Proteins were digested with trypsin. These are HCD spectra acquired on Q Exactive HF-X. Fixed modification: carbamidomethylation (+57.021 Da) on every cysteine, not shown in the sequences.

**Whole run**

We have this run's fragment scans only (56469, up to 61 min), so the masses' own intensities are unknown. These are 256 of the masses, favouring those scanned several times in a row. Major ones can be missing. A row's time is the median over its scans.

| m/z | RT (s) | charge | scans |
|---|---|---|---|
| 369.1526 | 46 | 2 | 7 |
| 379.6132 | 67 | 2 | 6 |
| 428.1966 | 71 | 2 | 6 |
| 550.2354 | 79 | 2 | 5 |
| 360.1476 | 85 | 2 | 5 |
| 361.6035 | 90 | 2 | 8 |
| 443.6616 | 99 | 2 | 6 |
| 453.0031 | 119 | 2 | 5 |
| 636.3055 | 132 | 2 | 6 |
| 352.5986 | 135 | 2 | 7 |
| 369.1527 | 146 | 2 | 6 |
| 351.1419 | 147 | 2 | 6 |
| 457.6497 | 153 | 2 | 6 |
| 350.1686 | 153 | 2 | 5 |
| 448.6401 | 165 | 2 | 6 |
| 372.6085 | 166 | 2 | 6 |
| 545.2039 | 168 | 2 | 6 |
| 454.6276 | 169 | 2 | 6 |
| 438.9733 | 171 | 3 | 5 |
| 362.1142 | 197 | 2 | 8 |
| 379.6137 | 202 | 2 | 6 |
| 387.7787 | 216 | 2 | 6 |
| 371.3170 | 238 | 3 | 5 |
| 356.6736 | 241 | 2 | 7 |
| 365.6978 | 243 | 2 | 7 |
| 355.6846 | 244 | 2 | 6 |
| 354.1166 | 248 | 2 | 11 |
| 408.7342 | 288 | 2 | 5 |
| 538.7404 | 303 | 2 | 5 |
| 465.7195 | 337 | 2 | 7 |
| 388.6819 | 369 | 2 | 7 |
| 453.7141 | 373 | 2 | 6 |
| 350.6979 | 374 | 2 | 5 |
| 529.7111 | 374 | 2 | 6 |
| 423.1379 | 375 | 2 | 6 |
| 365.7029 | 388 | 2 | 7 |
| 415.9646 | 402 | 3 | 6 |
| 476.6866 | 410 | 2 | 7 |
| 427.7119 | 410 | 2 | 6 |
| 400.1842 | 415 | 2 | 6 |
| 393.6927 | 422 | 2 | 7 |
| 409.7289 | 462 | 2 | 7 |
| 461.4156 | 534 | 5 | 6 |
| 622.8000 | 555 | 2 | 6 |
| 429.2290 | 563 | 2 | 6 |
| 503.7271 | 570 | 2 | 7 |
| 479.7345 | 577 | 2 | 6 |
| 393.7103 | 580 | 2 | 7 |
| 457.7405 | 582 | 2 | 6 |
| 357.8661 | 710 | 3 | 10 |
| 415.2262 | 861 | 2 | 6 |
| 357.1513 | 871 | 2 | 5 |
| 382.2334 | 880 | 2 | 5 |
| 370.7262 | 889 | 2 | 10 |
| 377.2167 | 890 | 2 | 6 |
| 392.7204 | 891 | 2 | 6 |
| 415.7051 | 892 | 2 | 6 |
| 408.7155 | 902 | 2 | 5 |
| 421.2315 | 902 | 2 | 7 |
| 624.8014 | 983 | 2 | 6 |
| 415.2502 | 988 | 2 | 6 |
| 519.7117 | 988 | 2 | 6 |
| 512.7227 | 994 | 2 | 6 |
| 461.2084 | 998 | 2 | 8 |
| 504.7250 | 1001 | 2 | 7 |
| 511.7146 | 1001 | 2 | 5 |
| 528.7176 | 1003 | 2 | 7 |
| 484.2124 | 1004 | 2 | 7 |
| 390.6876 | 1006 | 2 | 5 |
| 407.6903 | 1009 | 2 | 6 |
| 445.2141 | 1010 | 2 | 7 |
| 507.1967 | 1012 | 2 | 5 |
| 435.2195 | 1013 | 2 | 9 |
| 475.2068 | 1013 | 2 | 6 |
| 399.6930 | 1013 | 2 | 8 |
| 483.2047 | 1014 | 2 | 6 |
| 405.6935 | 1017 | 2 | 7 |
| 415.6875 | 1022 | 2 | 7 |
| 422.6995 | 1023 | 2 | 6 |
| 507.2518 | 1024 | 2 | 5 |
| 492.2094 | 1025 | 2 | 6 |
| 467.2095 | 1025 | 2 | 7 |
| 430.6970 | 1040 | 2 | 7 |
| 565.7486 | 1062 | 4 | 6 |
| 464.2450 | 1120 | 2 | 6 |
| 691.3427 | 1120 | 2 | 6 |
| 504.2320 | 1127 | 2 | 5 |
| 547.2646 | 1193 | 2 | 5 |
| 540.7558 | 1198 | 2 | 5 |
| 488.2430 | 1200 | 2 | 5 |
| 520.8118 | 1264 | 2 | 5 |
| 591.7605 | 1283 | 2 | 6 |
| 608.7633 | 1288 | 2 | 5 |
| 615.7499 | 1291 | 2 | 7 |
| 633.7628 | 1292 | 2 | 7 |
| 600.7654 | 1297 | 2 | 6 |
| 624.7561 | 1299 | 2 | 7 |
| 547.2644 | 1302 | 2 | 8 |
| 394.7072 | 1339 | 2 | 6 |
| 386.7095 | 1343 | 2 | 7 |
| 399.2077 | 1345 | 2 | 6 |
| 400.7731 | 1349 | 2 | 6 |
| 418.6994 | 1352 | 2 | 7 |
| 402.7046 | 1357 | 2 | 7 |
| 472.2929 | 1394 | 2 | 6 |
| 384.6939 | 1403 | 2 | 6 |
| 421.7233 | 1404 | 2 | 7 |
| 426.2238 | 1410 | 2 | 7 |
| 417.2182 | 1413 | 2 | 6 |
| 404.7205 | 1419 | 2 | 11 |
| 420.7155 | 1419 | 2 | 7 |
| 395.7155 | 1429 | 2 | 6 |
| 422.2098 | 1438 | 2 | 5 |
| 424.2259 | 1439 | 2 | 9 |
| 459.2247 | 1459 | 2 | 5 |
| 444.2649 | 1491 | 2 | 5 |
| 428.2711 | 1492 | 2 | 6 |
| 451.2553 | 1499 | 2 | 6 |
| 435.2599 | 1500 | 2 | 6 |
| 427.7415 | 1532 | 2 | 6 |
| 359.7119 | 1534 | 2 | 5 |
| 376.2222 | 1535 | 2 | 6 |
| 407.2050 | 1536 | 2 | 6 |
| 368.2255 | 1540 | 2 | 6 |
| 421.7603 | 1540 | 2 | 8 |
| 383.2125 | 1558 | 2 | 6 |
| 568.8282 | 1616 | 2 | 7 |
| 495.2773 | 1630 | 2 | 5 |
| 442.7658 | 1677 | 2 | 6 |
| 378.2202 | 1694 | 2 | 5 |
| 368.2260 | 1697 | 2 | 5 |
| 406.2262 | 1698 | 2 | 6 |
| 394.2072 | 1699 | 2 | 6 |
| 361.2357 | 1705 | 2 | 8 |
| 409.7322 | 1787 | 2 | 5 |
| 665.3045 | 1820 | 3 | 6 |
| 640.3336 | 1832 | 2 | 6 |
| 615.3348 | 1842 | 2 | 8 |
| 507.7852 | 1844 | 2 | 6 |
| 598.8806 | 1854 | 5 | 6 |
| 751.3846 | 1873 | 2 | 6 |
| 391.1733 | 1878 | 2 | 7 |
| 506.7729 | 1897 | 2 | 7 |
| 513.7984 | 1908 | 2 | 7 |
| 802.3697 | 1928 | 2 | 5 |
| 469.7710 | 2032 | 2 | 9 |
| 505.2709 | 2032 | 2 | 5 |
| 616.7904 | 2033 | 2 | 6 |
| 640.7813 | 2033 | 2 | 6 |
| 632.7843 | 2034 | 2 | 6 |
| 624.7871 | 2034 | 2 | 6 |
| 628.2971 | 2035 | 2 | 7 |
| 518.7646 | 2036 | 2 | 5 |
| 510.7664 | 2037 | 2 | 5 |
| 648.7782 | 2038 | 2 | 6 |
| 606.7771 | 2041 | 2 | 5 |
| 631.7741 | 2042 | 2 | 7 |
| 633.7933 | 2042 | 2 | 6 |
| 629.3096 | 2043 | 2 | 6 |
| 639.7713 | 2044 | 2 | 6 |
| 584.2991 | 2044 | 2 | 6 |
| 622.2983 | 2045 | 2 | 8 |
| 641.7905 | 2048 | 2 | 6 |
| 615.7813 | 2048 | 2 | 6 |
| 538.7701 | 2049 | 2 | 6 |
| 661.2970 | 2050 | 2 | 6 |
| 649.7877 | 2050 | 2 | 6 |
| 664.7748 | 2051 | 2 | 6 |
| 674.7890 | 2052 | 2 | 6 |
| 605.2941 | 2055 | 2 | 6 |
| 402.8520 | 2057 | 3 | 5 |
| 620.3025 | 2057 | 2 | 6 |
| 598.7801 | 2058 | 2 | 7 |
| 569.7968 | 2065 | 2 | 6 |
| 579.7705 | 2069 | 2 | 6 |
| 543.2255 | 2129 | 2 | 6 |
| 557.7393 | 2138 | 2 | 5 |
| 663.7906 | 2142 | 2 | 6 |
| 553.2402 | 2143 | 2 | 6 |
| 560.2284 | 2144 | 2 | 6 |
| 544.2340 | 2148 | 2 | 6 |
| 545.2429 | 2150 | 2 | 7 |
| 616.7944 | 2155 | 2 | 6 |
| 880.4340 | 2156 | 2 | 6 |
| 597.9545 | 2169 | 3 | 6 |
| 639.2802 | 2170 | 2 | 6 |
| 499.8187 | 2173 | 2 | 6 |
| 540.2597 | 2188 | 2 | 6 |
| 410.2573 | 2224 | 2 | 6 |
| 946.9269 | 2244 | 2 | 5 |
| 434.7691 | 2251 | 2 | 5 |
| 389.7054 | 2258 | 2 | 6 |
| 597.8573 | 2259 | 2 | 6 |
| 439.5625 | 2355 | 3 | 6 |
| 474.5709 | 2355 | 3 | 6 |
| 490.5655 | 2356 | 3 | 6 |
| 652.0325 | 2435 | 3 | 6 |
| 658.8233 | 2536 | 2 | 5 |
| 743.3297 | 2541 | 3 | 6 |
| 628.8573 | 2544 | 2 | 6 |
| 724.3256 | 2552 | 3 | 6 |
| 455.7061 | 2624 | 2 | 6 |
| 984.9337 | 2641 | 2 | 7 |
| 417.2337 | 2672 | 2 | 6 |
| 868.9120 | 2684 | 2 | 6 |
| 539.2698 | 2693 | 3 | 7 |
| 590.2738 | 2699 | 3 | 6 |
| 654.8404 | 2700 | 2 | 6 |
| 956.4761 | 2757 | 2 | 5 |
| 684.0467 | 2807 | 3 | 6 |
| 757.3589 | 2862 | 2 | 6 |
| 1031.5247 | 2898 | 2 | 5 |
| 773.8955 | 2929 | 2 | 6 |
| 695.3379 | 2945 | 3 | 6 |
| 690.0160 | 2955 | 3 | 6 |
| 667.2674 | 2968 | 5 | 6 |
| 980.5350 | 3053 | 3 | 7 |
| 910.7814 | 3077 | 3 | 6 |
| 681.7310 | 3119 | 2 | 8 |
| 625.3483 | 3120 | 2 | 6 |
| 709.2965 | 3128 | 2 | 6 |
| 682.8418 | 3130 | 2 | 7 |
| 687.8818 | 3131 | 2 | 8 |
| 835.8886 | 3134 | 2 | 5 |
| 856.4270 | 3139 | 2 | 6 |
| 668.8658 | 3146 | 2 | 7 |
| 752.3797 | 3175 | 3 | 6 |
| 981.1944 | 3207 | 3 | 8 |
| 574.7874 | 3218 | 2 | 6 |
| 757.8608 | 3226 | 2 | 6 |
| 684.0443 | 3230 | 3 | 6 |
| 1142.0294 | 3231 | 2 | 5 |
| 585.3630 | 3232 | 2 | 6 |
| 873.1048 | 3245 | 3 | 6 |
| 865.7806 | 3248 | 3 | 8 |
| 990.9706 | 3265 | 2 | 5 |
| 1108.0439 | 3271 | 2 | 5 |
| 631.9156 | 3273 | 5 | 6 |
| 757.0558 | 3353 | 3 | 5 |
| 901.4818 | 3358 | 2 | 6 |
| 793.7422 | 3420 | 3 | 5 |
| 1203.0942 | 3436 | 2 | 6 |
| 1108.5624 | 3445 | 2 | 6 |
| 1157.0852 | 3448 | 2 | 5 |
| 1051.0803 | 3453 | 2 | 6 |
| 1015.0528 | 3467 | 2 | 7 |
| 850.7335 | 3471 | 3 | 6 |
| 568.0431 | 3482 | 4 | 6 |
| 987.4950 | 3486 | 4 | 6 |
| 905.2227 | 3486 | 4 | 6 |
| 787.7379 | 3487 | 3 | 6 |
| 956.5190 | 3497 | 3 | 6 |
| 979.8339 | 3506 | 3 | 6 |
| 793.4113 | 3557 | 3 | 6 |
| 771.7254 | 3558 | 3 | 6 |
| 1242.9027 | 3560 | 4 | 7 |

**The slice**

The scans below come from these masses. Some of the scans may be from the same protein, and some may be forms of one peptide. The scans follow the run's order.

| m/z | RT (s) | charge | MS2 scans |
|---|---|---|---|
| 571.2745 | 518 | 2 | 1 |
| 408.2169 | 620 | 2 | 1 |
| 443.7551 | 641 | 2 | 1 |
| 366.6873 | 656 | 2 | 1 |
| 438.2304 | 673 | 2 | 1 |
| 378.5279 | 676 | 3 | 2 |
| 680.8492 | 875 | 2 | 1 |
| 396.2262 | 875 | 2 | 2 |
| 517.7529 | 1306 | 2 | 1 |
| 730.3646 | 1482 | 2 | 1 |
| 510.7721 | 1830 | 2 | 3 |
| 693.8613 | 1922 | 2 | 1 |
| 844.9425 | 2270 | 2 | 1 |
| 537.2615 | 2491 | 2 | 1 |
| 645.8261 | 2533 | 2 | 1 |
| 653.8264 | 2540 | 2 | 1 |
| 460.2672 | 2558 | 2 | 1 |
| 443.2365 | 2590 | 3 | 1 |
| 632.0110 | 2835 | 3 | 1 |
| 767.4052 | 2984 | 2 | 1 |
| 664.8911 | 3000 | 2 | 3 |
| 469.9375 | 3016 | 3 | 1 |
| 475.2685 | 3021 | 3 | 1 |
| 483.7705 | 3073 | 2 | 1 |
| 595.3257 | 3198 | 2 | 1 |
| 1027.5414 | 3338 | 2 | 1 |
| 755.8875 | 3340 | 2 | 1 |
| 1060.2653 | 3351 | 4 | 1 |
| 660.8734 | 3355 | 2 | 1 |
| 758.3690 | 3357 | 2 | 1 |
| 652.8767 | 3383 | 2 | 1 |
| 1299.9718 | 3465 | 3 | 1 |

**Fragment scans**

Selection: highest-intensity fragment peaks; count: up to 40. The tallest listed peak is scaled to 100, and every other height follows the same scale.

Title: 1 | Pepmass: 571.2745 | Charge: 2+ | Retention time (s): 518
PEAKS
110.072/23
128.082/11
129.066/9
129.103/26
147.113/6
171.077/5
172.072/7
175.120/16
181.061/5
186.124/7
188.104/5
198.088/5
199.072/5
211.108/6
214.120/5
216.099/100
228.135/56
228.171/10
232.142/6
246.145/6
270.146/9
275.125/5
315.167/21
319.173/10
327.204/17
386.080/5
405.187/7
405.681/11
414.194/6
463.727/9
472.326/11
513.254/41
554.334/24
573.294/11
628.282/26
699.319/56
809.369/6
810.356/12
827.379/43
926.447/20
Proposed peptides:
1. TNVQADGHSGR - firm
Annotation:
175.120	y_1 +R
232.142	y_2 +G
319.173	y_3 +S
513.254	y_5 +GH
628.282	y_6 +D
699.319	y_7 +A
827.379	y_8 +Q
414.194	y_8^2
926.447	y_9 +V
463.727	y_9^2
216.099	b_2 +TN
315.167	b_3 +V
809.369	y_8-18
810.356	y_8-17
405.187	y_8-18^2
405.681	y_8-17^2
198.088	b_2-18
199.072	b_2-17
188.104	a_2
186.124	NV-28 internal
214.120	NV internal
228.135	VQ internal
110.072	immonium H

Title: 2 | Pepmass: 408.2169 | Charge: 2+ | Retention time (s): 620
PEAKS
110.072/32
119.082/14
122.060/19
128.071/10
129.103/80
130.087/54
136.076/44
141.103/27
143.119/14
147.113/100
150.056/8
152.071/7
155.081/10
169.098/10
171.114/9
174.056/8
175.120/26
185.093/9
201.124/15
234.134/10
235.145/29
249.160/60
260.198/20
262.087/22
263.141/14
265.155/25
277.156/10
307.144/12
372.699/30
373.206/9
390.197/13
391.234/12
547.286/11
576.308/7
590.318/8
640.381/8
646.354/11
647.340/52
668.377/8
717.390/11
Proposed peptides:
1. APGTVNEK - firm
Annotation:
147.113	y_1 +K
390.197	y_3 +NE
590.318	y_5 +TV
647.340	y_6 +G
372.699	y_7^2 +P
169.098	b_2 +AP
129.103	y_1-18
130.087	y_1-17
141.103	a_2

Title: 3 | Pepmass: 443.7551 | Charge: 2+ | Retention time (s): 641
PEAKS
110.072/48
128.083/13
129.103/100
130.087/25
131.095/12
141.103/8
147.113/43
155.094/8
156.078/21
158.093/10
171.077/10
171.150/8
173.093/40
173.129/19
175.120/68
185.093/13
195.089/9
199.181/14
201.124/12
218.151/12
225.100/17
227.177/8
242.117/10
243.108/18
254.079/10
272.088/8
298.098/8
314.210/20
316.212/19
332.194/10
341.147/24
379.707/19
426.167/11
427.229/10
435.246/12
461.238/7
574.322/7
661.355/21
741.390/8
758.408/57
Proposed peptides:
1. KPSIENAK - firm
Annotation:
147.113	y_1 +K
218.151	y_2 +A
332.194	y_3 +N
461.238	y_4 +E
574.322	y_5 +I
661.355	y_6 +S
758.408	y_7 +P
379.707	y_7^2
129.103	y_1-18
130.087	y_1-17
201.124	y_2-17
435.246	p-17^2

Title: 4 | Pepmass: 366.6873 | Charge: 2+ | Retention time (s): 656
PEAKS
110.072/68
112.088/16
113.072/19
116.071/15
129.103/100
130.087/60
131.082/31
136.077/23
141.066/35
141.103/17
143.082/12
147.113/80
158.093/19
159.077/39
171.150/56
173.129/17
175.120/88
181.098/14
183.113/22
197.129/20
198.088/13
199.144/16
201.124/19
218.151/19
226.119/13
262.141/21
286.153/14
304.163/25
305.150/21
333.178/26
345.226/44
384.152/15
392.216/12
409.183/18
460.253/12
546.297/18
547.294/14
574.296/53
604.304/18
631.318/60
Proposed peptides:
1. TGGGDGLR - firm
Annotation:
175.120	y_1 +R
345.226	y_3 +GL
460.253	y_4 +D
574.296	y_6 +GG
631.318	y_7 +G
159.077	b_2 +TG
158.093	y_1-17
141.066	b_2-18
198.088	b_3-18
131.082	a_2
112.088	immonium R-17

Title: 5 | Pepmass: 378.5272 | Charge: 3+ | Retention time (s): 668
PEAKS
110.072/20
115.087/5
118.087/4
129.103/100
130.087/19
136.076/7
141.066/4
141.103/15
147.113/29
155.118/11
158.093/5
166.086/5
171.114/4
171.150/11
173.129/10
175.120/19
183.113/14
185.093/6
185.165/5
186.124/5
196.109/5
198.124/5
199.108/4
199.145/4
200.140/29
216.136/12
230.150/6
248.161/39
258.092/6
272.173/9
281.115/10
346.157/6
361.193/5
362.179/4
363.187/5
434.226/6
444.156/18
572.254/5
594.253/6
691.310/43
Proposed peptides:
1. NLSKPCADTK - firm
Annotation:
147.113	y_1 +K
248.161	y_2 +T
363.187	y_3 +D
434.226	y_4 +A
594.253	y_5 +C
691.310	y_6 +P
346.157	y_6^2
129.103	y_1-18
130.087	y_1-17
230.150	y_2-18
200.140	a_2
444.156	PCAD internal

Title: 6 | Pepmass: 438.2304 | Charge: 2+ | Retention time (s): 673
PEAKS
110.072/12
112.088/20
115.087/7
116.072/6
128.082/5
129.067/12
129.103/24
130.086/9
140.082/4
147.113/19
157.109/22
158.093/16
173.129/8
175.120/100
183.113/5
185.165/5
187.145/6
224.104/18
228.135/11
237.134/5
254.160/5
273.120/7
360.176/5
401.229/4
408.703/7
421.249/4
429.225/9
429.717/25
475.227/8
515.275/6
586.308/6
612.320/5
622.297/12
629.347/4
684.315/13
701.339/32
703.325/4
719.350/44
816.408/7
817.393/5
Proposed peptides:
1. RPFNADR - firm
Annotation:
175.120	y_1 +R
475.227	y_4 +NAD
622.297	y_5 +F
719.350	y_6 +P
360.176	y_6^2
254.160	b_2 +RP
401.229	b_3 +F
515.275	b_4 +N
586.308	b_5 +A
701.339	b_6 +D
157.109	y_1-18
158.093	y_1-17
273.120	y_2-17
237.134	b_2-17
684.315	b_6-17
429.225	p-18^2
429.717	p-17^2
112.088	immonium R-17

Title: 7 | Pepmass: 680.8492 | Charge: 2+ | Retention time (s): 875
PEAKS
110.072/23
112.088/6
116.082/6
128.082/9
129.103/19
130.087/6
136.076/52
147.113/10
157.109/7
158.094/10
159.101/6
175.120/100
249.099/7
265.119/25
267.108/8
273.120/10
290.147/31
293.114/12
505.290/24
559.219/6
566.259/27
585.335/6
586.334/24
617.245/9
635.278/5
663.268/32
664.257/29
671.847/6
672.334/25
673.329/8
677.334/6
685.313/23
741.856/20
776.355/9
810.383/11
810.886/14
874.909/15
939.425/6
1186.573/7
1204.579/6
Proposed peptides:
1. RSVLEAENSAER - good
Annotation:
175.120	y_1 +R
776.355	y_7
1204.579	y_11
585.335	b_5
1186.573	b_11
157.109	y_1-18
158.094	y_1-17
671.847	p-18^2
672.334	p-17^2
273.120	NSA internal
112.088	immonium R-17

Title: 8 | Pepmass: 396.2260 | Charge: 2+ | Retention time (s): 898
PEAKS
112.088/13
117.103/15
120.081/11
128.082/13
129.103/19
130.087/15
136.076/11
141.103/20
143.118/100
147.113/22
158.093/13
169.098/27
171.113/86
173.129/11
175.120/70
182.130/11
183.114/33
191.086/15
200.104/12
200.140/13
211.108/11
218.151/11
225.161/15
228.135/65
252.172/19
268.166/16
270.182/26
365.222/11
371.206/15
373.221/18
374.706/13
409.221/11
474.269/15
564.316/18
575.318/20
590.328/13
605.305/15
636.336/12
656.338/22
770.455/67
Proposed peptides:
1. QVAQFAK - firm
Annotation:
147.113	y_1 +K
218.151	y_2 +A
365.222	y_3 +F
564.316	y_5 +AQ
228.135	b_2 +QV
129.103	y_1-18
130.087	y_1-17
211.108	b_2-17
409.221	b_4-18
200.140	a_2
120.081	immonium F

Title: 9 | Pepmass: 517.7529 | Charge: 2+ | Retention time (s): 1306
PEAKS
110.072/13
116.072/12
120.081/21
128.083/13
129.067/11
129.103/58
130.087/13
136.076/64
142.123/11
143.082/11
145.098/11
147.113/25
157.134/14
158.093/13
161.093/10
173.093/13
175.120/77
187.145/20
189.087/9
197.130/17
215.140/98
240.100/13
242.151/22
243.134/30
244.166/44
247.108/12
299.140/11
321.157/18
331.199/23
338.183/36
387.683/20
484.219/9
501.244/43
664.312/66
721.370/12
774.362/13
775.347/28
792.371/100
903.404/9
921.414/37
Proposed peptides:
1. LEQYYYR - firm
Annotation:
175.120	y_1 +R
338.183	y_2 +Y
501.244	y_3 +Y
664.312	y_4 +Y
792.371	y_5 +Q
921.414	y_6 +E
243.134	b_2 +LE
158.093	y_1-17
321.157	y_2-17
484.219	y_3-17
775.347	y_5-17
903.404	y_6-18
215.140	a_2
136.076	immonium Y

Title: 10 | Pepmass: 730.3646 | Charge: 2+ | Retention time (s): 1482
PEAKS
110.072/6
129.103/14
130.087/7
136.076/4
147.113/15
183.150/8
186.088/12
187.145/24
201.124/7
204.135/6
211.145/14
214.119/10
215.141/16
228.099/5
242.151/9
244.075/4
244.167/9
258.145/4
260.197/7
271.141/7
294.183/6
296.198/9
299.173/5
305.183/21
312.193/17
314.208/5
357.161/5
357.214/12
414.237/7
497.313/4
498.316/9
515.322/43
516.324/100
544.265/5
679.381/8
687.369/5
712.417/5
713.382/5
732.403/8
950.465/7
Proposed peptides:
1. TISAHNFNADEIK - good
Annotation:
147.113	y_1 +K
260.197	y_2 +I
950.465	y_8
544.265	y_9^2 +H
215.141	b_2 +TI
129.103	y_1-18
130.087	y_1-17
187.145	a_2
110.072	immonium H

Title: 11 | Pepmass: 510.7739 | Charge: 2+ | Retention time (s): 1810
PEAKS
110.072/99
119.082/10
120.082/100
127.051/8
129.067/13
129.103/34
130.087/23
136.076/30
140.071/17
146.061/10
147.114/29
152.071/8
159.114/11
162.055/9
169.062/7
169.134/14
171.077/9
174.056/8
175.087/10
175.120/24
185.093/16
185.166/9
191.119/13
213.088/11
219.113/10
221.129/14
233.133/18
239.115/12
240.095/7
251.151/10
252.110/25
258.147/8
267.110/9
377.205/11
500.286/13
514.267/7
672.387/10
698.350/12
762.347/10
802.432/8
Proposed peptides:
1. FAALEDAGVK - speculative
Annotation:
147.114	y_1 +K
802.432	y_8
219.113	b_2 +FA
129.103	y_1-18
130.087	y_1-17
514.267	b_5-18
191.119	a_2
120.082	immonium F

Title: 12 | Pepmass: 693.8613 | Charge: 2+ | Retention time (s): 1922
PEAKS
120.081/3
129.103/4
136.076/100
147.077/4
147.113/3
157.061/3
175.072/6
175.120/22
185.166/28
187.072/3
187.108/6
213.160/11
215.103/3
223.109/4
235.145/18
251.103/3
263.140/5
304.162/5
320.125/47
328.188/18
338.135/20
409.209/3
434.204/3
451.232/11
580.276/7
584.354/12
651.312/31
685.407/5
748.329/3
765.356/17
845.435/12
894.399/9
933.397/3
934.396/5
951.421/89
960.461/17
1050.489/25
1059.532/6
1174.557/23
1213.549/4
Proposed peptides:
1. VIDVDCTPNVVR - firm
Annotation:
175.120	y_1 +R
584.354	y_5
685.407	y_6 +T
845.435	y_7 +C
960.461	y_8 +D
1059.532	y_9 +V
1174.557	y_10 +D
213.160	b_2 +VI
328.188	b_3 +D
185.166	a_2

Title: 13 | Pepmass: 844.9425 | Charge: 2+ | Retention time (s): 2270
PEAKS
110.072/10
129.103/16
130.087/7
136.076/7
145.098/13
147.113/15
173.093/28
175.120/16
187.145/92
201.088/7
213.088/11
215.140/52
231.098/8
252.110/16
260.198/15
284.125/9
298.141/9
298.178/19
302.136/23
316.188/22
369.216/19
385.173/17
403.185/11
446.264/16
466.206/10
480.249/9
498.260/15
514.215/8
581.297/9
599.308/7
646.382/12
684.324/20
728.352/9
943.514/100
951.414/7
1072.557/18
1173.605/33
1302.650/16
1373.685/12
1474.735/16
Proposed peptides:
1. TITAETEPAETVADLK - firm
Annotation:
147.113	y_1 +K
260.198	y_2 +L
446.264	y_4 +AD
646.382	y_6 +TV
943.514	y_9 +PAE
1072.557	y_10 +E
1173.605	y_11 +T
1302.650	y_12 +E
1373.685	y_13 +A
1474.735	y_14 +T
215.140	b_2 +TI
316.188	b_3 +T
129.103	y_1-18
130.087	y_1-17
298.178	b_3-18
369.216	b_4-18
498.260	b_5-18
599.308	b_6-18
728.352	b_7-18
187.145	a_2
145.098	TA-28 internal
173.093	TA internal
201.088	AE internal
213.088	ET-18 internal
231.098	ET internal
284.125	TAE-18 internal
298.141	EPA internal
302.136	TAE internal
403.185	TAET internal

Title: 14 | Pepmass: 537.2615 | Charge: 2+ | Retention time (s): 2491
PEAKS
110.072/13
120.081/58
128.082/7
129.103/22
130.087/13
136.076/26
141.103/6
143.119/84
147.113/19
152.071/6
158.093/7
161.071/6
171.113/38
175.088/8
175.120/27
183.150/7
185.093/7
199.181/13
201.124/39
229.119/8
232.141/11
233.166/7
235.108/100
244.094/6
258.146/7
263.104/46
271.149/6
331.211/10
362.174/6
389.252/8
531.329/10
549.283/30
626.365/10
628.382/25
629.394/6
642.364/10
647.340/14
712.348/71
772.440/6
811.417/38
Proposed peptides:
1. DFVYCLTR - firm
Annotation:
175.120	y_1 +R
389.252	y_3 +LT
549.283	y_4 +C
712.348	y_5 +Y
811.417	y_6 +V
263.104	b_2 +DF
362.174	b_3 +V
158.093	y_1-17
235.108	a_2
120.081	immonium F
136.076	immonium Y

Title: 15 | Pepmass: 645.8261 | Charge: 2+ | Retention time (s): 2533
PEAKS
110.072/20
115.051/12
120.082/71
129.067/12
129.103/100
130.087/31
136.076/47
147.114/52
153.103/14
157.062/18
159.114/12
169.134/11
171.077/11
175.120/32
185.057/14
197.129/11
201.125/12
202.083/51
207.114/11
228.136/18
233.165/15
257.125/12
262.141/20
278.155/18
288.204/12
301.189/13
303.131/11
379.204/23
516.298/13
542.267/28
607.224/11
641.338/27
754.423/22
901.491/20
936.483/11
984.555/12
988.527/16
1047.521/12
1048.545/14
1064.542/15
Proposed peptides:
1. SNTSFIVYTMK - firm
Annotation:
147.114	y_1 +K
278.155	y_2 +M
379.204	y_3 +T
542.267	y_4 +Y
641.338	y_5 +V
754.423	y_6 +I
901.491	y_7 +F
988.527	y_8 +S
202.083	b_2 +SN
303.131	b_3 +T
129.103	y_1-18
130.087	y_1-17
185.057	b_2-17
120.082	immonium F
136.076	immonium Y

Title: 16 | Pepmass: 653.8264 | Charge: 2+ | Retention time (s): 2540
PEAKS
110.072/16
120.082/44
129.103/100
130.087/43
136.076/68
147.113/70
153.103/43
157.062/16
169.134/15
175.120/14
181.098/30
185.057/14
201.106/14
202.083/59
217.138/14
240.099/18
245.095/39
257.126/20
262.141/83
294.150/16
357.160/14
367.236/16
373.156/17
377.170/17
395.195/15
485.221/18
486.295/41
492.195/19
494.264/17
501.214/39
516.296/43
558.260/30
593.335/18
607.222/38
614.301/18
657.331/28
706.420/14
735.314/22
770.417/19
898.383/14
Compared with scan 15, this peptide measures about 16.00 Da heavier. The peaks in common include scan 15's b_2 and y_1. Shifted by that mass: scan 15's y_2 to 294.150, y_3 to 395.195, y_4 to 558.260, y_5 to 657.331, y_6 to 770.417.
Proposed peptides:
1. SNTSFIVYTM[Oxidation]K - firm
Annotation:
147.113	y_1 +K
294.150	y_2 +M[Oxidation]
395.195	y_3 +T
558.260	y_4 +Y
657.331	y_5 +V
770.417	y_6 +I
202.083	b_2 +SN
129.103	y_1-18
130.087	y_1-17
494.264	y_4-64
593.335	y_5-64
706.420	y_6-64
185.057	b_2-17
120.082	immonium F
136.076	immonium Y

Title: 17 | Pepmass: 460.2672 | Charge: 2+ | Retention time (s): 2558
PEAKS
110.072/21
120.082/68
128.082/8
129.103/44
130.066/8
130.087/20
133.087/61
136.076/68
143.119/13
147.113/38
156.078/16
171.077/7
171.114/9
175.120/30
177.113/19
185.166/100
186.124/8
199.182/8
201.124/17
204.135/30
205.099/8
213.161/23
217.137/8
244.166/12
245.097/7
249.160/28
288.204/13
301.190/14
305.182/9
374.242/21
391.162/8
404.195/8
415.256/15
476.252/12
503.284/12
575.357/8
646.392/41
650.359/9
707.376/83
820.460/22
Proposed peptides:
1. VLGFEGLGK - firm
Annotation:
147.113	y_1 +K
204.135	y_2 +G
374.242	y_4 +GL
503.284	y_5 +E
650.359	y_6 +F
707.376	y_7 +G
820.460	y_8 +L
213.161	b_2 +VL
129.103	y_1-18
130.087	y_1-17
186.124	y_2-18
185.166	a_2
143.119	LG-28 internal
171.114	LG internal
205.099	GF internal
391.162	GFEG internal
120.082	immonium F

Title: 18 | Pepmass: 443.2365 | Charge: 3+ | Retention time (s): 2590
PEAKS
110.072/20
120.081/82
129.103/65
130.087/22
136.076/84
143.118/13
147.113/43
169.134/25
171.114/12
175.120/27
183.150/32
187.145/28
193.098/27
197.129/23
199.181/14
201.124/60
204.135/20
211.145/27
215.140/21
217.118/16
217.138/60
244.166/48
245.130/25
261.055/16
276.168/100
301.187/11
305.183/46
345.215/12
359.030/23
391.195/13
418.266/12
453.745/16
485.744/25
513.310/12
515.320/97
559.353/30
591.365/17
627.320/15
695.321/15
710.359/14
Proposed peptides:
1. LPFPVM[Oxidation]HVDTR - firm
Annotation:
175.120	y_1 +R
276.168	y_2 +T
391.195	y_3 +D
627.320	y_5 +HV
485.744	y_8^2 +PVM[Oxidation]
211.145	b_2 +LP
710.359	y_6-64
453.745	y_8-64^2
183.150	a_2
695.321	PVM[Oxidation]HVD internal
110.072	immonium H
120.081	immonium F

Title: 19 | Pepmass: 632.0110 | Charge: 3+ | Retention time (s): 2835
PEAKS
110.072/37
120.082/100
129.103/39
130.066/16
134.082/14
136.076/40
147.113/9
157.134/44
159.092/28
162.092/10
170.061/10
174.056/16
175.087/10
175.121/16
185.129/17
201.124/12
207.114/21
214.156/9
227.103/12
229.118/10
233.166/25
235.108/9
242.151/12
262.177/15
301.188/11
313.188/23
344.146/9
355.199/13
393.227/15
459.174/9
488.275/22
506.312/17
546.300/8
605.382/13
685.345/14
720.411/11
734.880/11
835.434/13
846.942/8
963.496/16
Proposed peptides:
1. AIQLVYDKQDDVLFAR - firm
Annotation:
175.121	y_1 +R
393.227	y_3 +FA
506.312	y_4 +L
605.382	y_5 +V
720.411	y_6 +D
835.434	y_7 +D
963.496	y_8 +Q
546.300	y_9^2 +K
685.345	y_11^2 +YD
734.880	y_12^2 +V
185.129	b_2 +AI
313.188	b_3 +Q
846.942	y_14-17^2
157.134	a_2
214.156	IQ-28 internal
242.151	IQ internal
120.082	immonium F
136.076	immonium Y

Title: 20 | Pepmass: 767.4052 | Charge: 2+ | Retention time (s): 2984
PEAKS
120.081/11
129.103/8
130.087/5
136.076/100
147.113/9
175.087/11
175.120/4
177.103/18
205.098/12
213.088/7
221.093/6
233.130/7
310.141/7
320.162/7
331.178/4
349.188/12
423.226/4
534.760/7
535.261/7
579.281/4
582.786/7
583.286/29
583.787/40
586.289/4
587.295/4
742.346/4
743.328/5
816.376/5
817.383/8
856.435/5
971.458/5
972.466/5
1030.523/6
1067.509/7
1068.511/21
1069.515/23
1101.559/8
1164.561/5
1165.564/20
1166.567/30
Proposed peptides:
1. YGVIAGDDIGDGLIR - good
Annotation:
175.120	y_1 +R
1030.523	y_10
1101.559	y_11 +A
221.093	b_2 +YG
320.162	b_3 +V
136.076	immonium Y

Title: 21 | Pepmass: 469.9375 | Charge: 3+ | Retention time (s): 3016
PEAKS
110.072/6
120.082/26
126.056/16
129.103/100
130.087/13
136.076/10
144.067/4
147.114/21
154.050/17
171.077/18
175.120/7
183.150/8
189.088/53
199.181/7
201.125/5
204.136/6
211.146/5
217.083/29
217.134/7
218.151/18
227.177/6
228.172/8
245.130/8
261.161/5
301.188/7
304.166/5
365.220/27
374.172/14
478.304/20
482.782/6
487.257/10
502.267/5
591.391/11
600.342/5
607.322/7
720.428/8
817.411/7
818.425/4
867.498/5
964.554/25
Proposed peptides:
1. SEVKPFEIIFAK - firm
Annotation:
147.114	y_1 +K
218.151	y_2 +A
365.220	y_3 +F
478.304	y_4 +I
591.391	y_5 +I
720.428	y_6 +E
867.498	y_7 +F
964.554	y_8 +P
482.782	y_8^2
217.083	b_2 +SE
817.411	b_7
129.103	y_1-18
130.087	y_1-17
201.125	y_2-17
189.088	a_2
199.181	II-28 internal
217.134	PF-28 internal
227.177	II internal
228.172	VK internal
245.130	PF internal
261.161	IF internal
374.172	PFE internal
487.257	PFEI internal
502.267	KPFE internal
600.342	PFEII internal
120.082	immonium F

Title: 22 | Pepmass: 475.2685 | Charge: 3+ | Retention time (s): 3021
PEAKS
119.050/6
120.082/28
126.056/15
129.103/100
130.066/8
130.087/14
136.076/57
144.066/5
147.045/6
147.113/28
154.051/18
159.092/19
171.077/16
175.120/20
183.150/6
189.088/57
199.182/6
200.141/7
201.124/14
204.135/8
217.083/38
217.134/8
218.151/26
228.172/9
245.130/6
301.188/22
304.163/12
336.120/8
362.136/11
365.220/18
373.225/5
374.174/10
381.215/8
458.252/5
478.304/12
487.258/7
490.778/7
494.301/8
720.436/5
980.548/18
Against scan 21, this peptide measures about 15.99 Da heavier. Shared peaks include that scan's b_2, y_1, y_2, y_3, y_4 and y_6. Shifted by that mass, divided by the ion's charge: scan 21's y_8 to 980.548, y_8^2 to 490.778.
Proposed peptides:
1. SEVKP[Oxidation]FEIIFAK - fair
Annotation:
147.113	y_1 +K
218.151	y_2 +A
365.220	y_3 +F
478.304	y_4 +I
720.436	y_6 +EI
980.548	y_8 +P[Oxidation]F
490.778	y_8^2
217.083	b_2 +SE
129.103	y_1-18
130.087	y_1-17
200.141	y_2-18
201.124	y_2-17
189.088	a_2
120.082	immonium F

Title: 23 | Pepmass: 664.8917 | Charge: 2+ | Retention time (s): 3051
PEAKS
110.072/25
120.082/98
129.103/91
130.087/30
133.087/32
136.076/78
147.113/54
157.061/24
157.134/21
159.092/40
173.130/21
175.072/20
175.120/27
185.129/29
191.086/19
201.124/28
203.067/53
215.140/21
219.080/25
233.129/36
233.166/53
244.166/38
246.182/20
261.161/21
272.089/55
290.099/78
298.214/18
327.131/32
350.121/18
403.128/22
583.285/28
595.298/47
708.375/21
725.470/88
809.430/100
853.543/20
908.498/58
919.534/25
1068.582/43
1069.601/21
Proposed peptides:
1. LFGSAQPLVALGR - tentative
Annotation:
175.120	y_1 +R
725.470	y_7
261.161	b_2 +LF
233.166	a_2
120.082	immonium F

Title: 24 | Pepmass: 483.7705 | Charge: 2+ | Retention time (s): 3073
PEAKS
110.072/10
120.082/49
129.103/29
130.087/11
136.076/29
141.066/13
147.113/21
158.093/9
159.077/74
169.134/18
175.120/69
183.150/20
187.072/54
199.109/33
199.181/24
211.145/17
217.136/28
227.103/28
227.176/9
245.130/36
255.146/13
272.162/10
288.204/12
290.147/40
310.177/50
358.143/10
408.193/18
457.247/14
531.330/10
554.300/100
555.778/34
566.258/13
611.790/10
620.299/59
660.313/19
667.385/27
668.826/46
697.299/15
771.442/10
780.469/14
Proposed peptides:
1. DALLPFYK - firm
Annotation:
147.113	y_1 +K
310.177	y_2 +Y
457.247	y_3 +F
554.300	y_4 +P
667.385	y_5 +L
780.469	y_6 +L
187.072	b_2 +DA
129.103	y_1-18
130.087	y_1-17
159.077	a_2
272.162	a_3
183.150	LP-28 internal
199.181	LL-28 internal
211.145	LP internal
217.136	PF-28 internal
227.176	LL internal
245.130	PF internal
408.193	PFY internal
120.082	immonium F
136.076	immonium Y

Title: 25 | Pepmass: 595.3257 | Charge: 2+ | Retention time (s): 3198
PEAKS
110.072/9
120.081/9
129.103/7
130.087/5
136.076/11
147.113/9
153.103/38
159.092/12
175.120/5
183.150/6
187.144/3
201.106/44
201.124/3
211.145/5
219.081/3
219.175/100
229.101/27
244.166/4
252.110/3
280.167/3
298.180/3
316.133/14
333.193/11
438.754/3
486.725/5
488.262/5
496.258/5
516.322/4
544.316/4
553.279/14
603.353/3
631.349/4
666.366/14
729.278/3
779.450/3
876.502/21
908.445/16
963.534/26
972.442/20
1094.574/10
Proposed peptides:
1. ITPGM[Oxidation]LMAALR - speculative
2. ITPGMLM[Oxidation]AALR - speculative
3. TLYHNLFGPK - speculative
Annotation (top candidate):
175.120	y_1 +R
488.262	y_9^2
187.144	a_2

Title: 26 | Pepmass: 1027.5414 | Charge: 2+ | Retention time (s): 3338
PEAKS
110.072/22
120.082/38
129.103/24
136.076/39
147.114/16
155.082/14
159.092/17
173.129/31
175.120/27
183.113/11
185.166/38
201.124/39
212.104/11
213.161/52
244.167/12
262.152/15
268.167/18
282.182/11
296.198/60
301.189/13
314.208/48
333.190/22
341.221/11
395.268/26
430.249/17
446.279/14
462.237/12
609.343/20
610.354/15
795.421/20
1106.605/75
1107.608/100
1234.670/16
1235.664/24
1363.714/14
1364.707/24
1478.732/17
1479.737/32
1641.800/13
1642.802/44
Proposed peptides:
1. IVTVYDEQPTLWYLASR - firm
Annotation:
175.120	y_1 +R
262.152	y_2 +S
333.190	y_3 +A
446.279	y_4 +L
609.343	y_5 +Y
795.421	y_6 +W
1106.605	y_9 +PTL
1234.670	y_10 +Q
1363.714	y_11 +E
1478.732	y_12 +D
1641.800	y_13 +Y
213.161	b_2 +IV
314.208	b_3 +T
296.198	b_3-18
395.268	b_4-18
185.166	a_2
173.129	VT-28 internal
183.113	VT-18 internal
201.124	VT internal
136.076	immonium Y
159.092	immonium W
1107.608	y_9 13C
1235.664	y_10 13C

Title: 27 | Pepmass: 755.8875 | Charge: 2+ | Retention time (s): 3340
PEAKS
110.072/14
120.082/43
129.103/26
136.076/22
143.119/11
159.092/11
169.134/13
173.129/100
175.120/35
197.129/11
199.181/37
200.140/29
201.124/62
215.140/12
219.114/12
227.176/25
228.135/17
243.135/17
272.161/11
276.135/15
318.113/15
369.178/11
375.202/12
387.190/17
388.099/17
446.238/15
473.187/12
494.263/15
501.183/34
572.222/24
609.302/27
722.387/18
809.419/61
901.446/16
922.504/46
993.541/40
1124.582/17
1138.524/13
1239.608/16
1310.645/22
Proposed peptides:
1. SIADMALSLYAAER - firm
Annotation:
175.120	y_1 +R
375.202	y_3 +AE
446.238	y_4 +A
609.302	y_5 +Y
722.387	y_6 +L
809.419	y_7 +S
922.504	y_8 +L
993.541	y_9 +A
1124.582	y_10 +M
1239.608	y_11 +D
1310.645	y_12 +A
201.124	b_2 +SI
272.161	b_3 +A
387.190	b_4 +D
369.178	b_4-18
173.129	a_2
318.113	ADM internal
136.076	immonium Y

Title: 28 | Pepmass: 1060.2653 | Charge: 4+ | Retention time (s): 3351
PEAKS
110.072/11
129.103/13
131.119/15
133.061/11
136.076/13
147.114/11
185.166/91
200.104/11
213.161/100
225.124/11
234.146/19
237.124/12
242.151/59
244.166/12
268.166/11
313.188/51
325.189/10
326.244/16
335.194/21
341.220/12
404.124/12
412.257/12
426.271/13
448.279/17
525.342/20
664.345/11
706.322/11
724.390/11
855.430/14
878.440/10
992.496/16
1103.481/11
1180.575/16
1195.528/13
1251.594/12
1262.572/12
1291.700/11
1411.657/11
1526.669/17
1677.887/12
Proposed peptides:
1. LVLQALQLDEAHNQFQALCNEYLDCASTHMFELTSK - good
Annotation:
147.114	y_1 +K
234.146	y_2 +S
335.194	y_3 +T
448.279	y_4 +L
724.390	y_6 +FE
855.430	y_7 +M
992.496	y_8 +H
1180.575	y_10 +ST
1251.594	y_11 +A
1411.657	y_12 +C
706.322	y_12^2
1526.669	y_13 +D
1103.481	y_18^2
1195.528	y_20^2 +AL
213.161	b_2 +LV
326.244	b_3 +L
525.342	b_5 +QA
129.103	y_1-18
185.166	a_2
200.104	QA internal
242.151	LQ internal
313.188	LQA internal
341.220	VLQ internal
404.124	CNE internal
412.257	VLQA internal
426.271	LQAL internal
110.072	immonium H
136.076	immonium Y

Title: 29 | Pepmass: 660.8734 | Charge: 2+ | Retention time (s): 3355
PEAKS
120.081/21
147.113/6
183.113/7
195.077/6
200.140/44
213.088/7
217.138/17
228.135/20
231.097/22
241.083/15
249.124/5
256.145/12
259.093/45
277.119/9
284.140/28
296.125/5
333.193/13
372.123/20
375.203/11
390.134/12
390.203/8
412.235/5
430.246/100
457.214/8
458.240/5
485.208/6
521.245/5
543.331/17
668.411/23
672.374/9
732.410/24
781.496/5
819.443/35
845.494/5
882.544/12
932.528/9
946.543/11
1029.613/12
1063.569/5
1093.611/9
Proposed peptides:
1. NLFTLPIM[Oxidation]LSR - good
Annotation:
732.410	y_6
845.494	y_7 +L
946.543	y_8 +T
1093.611	y_9 +F
228.135	b_2 +NL
375.203	b_3 +F
668.411	y_6-64
781.496	y_7-64
882.544	y_8-64
1029.613	y_9-64
458.240	b_4-18
200.140	a_2
120.081	immonium F

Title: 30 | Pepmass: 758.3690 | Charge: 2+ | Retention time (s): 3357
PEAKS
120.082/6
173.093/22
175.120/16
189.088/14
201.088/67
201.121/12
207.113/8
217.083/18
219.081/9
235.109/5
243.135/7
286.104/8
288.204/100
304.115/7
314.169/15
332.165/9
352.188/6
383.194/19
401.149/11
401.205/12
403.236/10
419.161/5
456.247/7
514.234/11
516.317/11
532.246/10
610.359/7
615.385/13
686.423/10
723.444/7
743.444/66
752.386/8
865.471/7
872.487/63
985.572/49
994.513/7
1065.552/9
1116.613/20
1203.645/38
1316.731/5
Proposed peptides:
1. SESFAELFEESLK - good
Annotation:
752.386	y_6
865.471	y_7 +L
994.513	y_8 +E
1065.552	y_9 +A
217.083	b_2 +SE
304.115	b_3 +S
286.104	b_3-18
189.088	a_2
120.082	immonium F
Probably mixed in: AEISMLEGAVLDIR/2 at m/z 758.91, with y_1 175.120, b_2 201.088, y_2 288.204, b_4 401.205, y_4 516.317, b_5 532.246, y_5 615.385, y_6 686.423, y_7 743.444, y_8 872.487, y_9 985.572, y_10 1116.613, y_11 1203.645, y_12 1316.731

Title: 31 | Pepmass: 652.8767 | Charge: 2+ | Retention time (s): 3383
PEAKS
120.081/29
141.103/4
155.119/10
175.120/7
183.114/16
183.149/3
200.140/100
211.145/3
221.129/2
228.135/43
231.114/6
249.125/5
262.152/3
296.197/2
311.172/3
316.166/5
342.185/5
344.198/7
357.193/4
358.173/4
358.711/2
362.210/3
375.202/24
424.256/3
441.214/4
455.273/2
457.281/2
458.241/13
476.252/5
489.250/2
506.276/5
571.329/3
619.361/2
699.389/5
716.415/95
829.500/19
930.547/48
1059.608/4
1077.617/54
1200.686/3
Against scan 29, the neutral mass is about 15.99 Da lighter. The peaks in common include that scan's b_2 and b_3. Moved by the same mass: that scan's y_6 to 716.415, y_7 to 829.500, y_8 to 930.547, y_9 to 1077.617.
Proposed peptides:
1. NLFTLPIMLSR - firm
Annotation:
175.120	y_1 +R
262.152	y_2 +S
506.276	y_4 +ML
619.361	y_5 +I
716.415	y_6 +P
358.711	y_6^2
829.500	y_7 +L
930.547	y_8 +T
1077.617	y_9 +F
228.135	b_2 +NL
375.202	b_3 +F
476.252	b_4 +T
489.250	y_4-17
699.389	y_6-17
1059.608	y_9-18
357.193	b_3-18
458.241	b_4-18
571.329	b_5-18
200.140	a_2
183.149	LP-28 internal
211.145	LP internal
221.129	FT-28 internal
231.114	FT-18 internal
249.125	FT internal
342.185	PIM internal
344.198	LFT-18 internal
362.210	LFT internal
455.273	LPIM internal
120.081	immonium F

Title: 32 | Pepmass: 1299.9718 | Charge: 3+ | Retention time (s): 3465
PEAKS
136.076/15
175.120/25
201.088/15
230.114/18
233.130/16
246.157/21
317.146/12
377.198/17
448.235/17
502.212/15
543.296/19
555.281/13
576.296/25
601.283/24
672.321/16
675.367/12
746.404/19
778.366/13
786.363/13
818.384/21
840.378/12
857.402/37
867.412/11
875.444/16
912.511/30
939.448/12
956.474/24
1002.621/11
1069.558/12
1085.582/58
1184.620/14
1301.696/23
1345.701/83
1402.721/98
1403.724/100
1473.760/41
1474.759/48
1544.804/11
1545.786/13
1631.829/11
Proposed peptides:
1. AEVSDVANAVLDYTDAVMLSAESAAGPYPLEAVQAMAR with an M+2 precursor - firm
Annotation:
175.120	y_1 +R
246.157	y_2 +A
377.198	y_3 +M
448.235	y_4 +A
576.296	y_5 +Q
675.367	y_6 +V
746.404	y_7 +A
875.444	y_8 +E
1085.582	y_10 +PL
543.296	y_10^2
1345.701	y_12 +PY
1402.721	y_13 +G
1473.760	y_14 +A
1544.804	y_15 +A
1631.829	y_16 +S
201.088	b_2 +AE
502.212	b_5 +VSD
601.283	b_6 +V
672.321	b_7 +A
786.363	b_8 +N
857.402	b_9 +A
956.474	b_10 +V
1069.558	b_11 +L
840.378	b_9-17
939.448	b_10-17
230.114	SAA internal
136.076	immonium Y
1403.724	y_13 13C
1474.759	y_14 13C

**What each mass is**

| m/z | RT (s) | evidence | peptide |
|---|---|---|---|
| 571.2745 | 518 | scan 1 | TNVQADGHSGR |
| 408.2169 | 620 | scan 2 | APGTVNEK |
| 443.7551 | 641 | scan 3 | KPSIENAK |
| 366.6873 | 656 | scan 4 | TGGGDGLR |
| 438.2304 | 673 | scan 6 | RPFNADR |
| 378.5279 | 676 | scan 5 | NLSKPCADTK |
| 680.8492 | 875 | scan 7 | RSVLEAENSAER |
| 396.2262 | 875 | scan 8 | QVAQFAK |
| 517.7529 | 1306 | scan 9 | LEQYYYR |
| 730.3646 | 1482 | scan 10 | TISAHNFNADEIK |
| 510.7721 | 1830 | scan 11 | FAALEDAGVK (only a guess) |
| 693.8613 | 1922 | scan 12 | VIDVDCTPNVVR |
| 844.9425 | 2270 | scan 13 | TITAETEPAETVADLK |
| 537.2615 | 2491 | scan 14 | DFVYCLTR |
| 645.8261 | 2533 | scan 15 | SNTSFIVYTMK |
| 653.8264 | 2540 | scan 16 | SNTSFIVYTM[Oxidation]K |
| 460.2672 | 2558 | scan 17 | VLGFEGLGK |
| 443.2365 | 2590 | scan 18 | LPFPVM[Oxidation]HVDTR |
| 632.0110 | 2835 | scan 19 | AIQLVYDKQDDVLFAR |
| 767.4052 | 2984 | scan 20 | YGVIAGDDIGDGLIR |
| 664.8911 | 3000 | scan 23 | LFGSAQPLVALGR (only a guess) |
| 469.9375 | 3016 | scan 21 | SEVKPFEIIFAK |
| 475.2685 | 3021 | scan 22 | SEVKP[Oxidation]FEIIFAK (uncertain) |
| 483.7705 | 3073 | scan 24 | DALLPFYK |
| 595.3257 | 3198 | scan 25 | ITPGM[Oxidation]LMAALR (only a guess) |
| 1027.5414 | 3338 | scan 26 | IVTVYDEQPTLWYLASR |
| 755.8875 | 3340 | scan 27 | SIADMALSLYAAER |
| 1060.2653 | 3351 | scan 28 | LVLQALQLDEAHNQFQALCNEYLDCASTHMFELTSK |
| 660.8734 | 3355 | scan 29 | NLFTLPIM[Oxidation]LSR |
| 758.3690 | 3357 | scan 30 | SESFAELFEESLK |
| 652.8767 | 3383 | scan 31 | NLFTLPIMLSR |
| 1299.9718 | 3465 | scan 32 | AEVSDVANAVLDYTDAVMLSAESAAGPYPLEAVQAMAR with an M+2 precursor |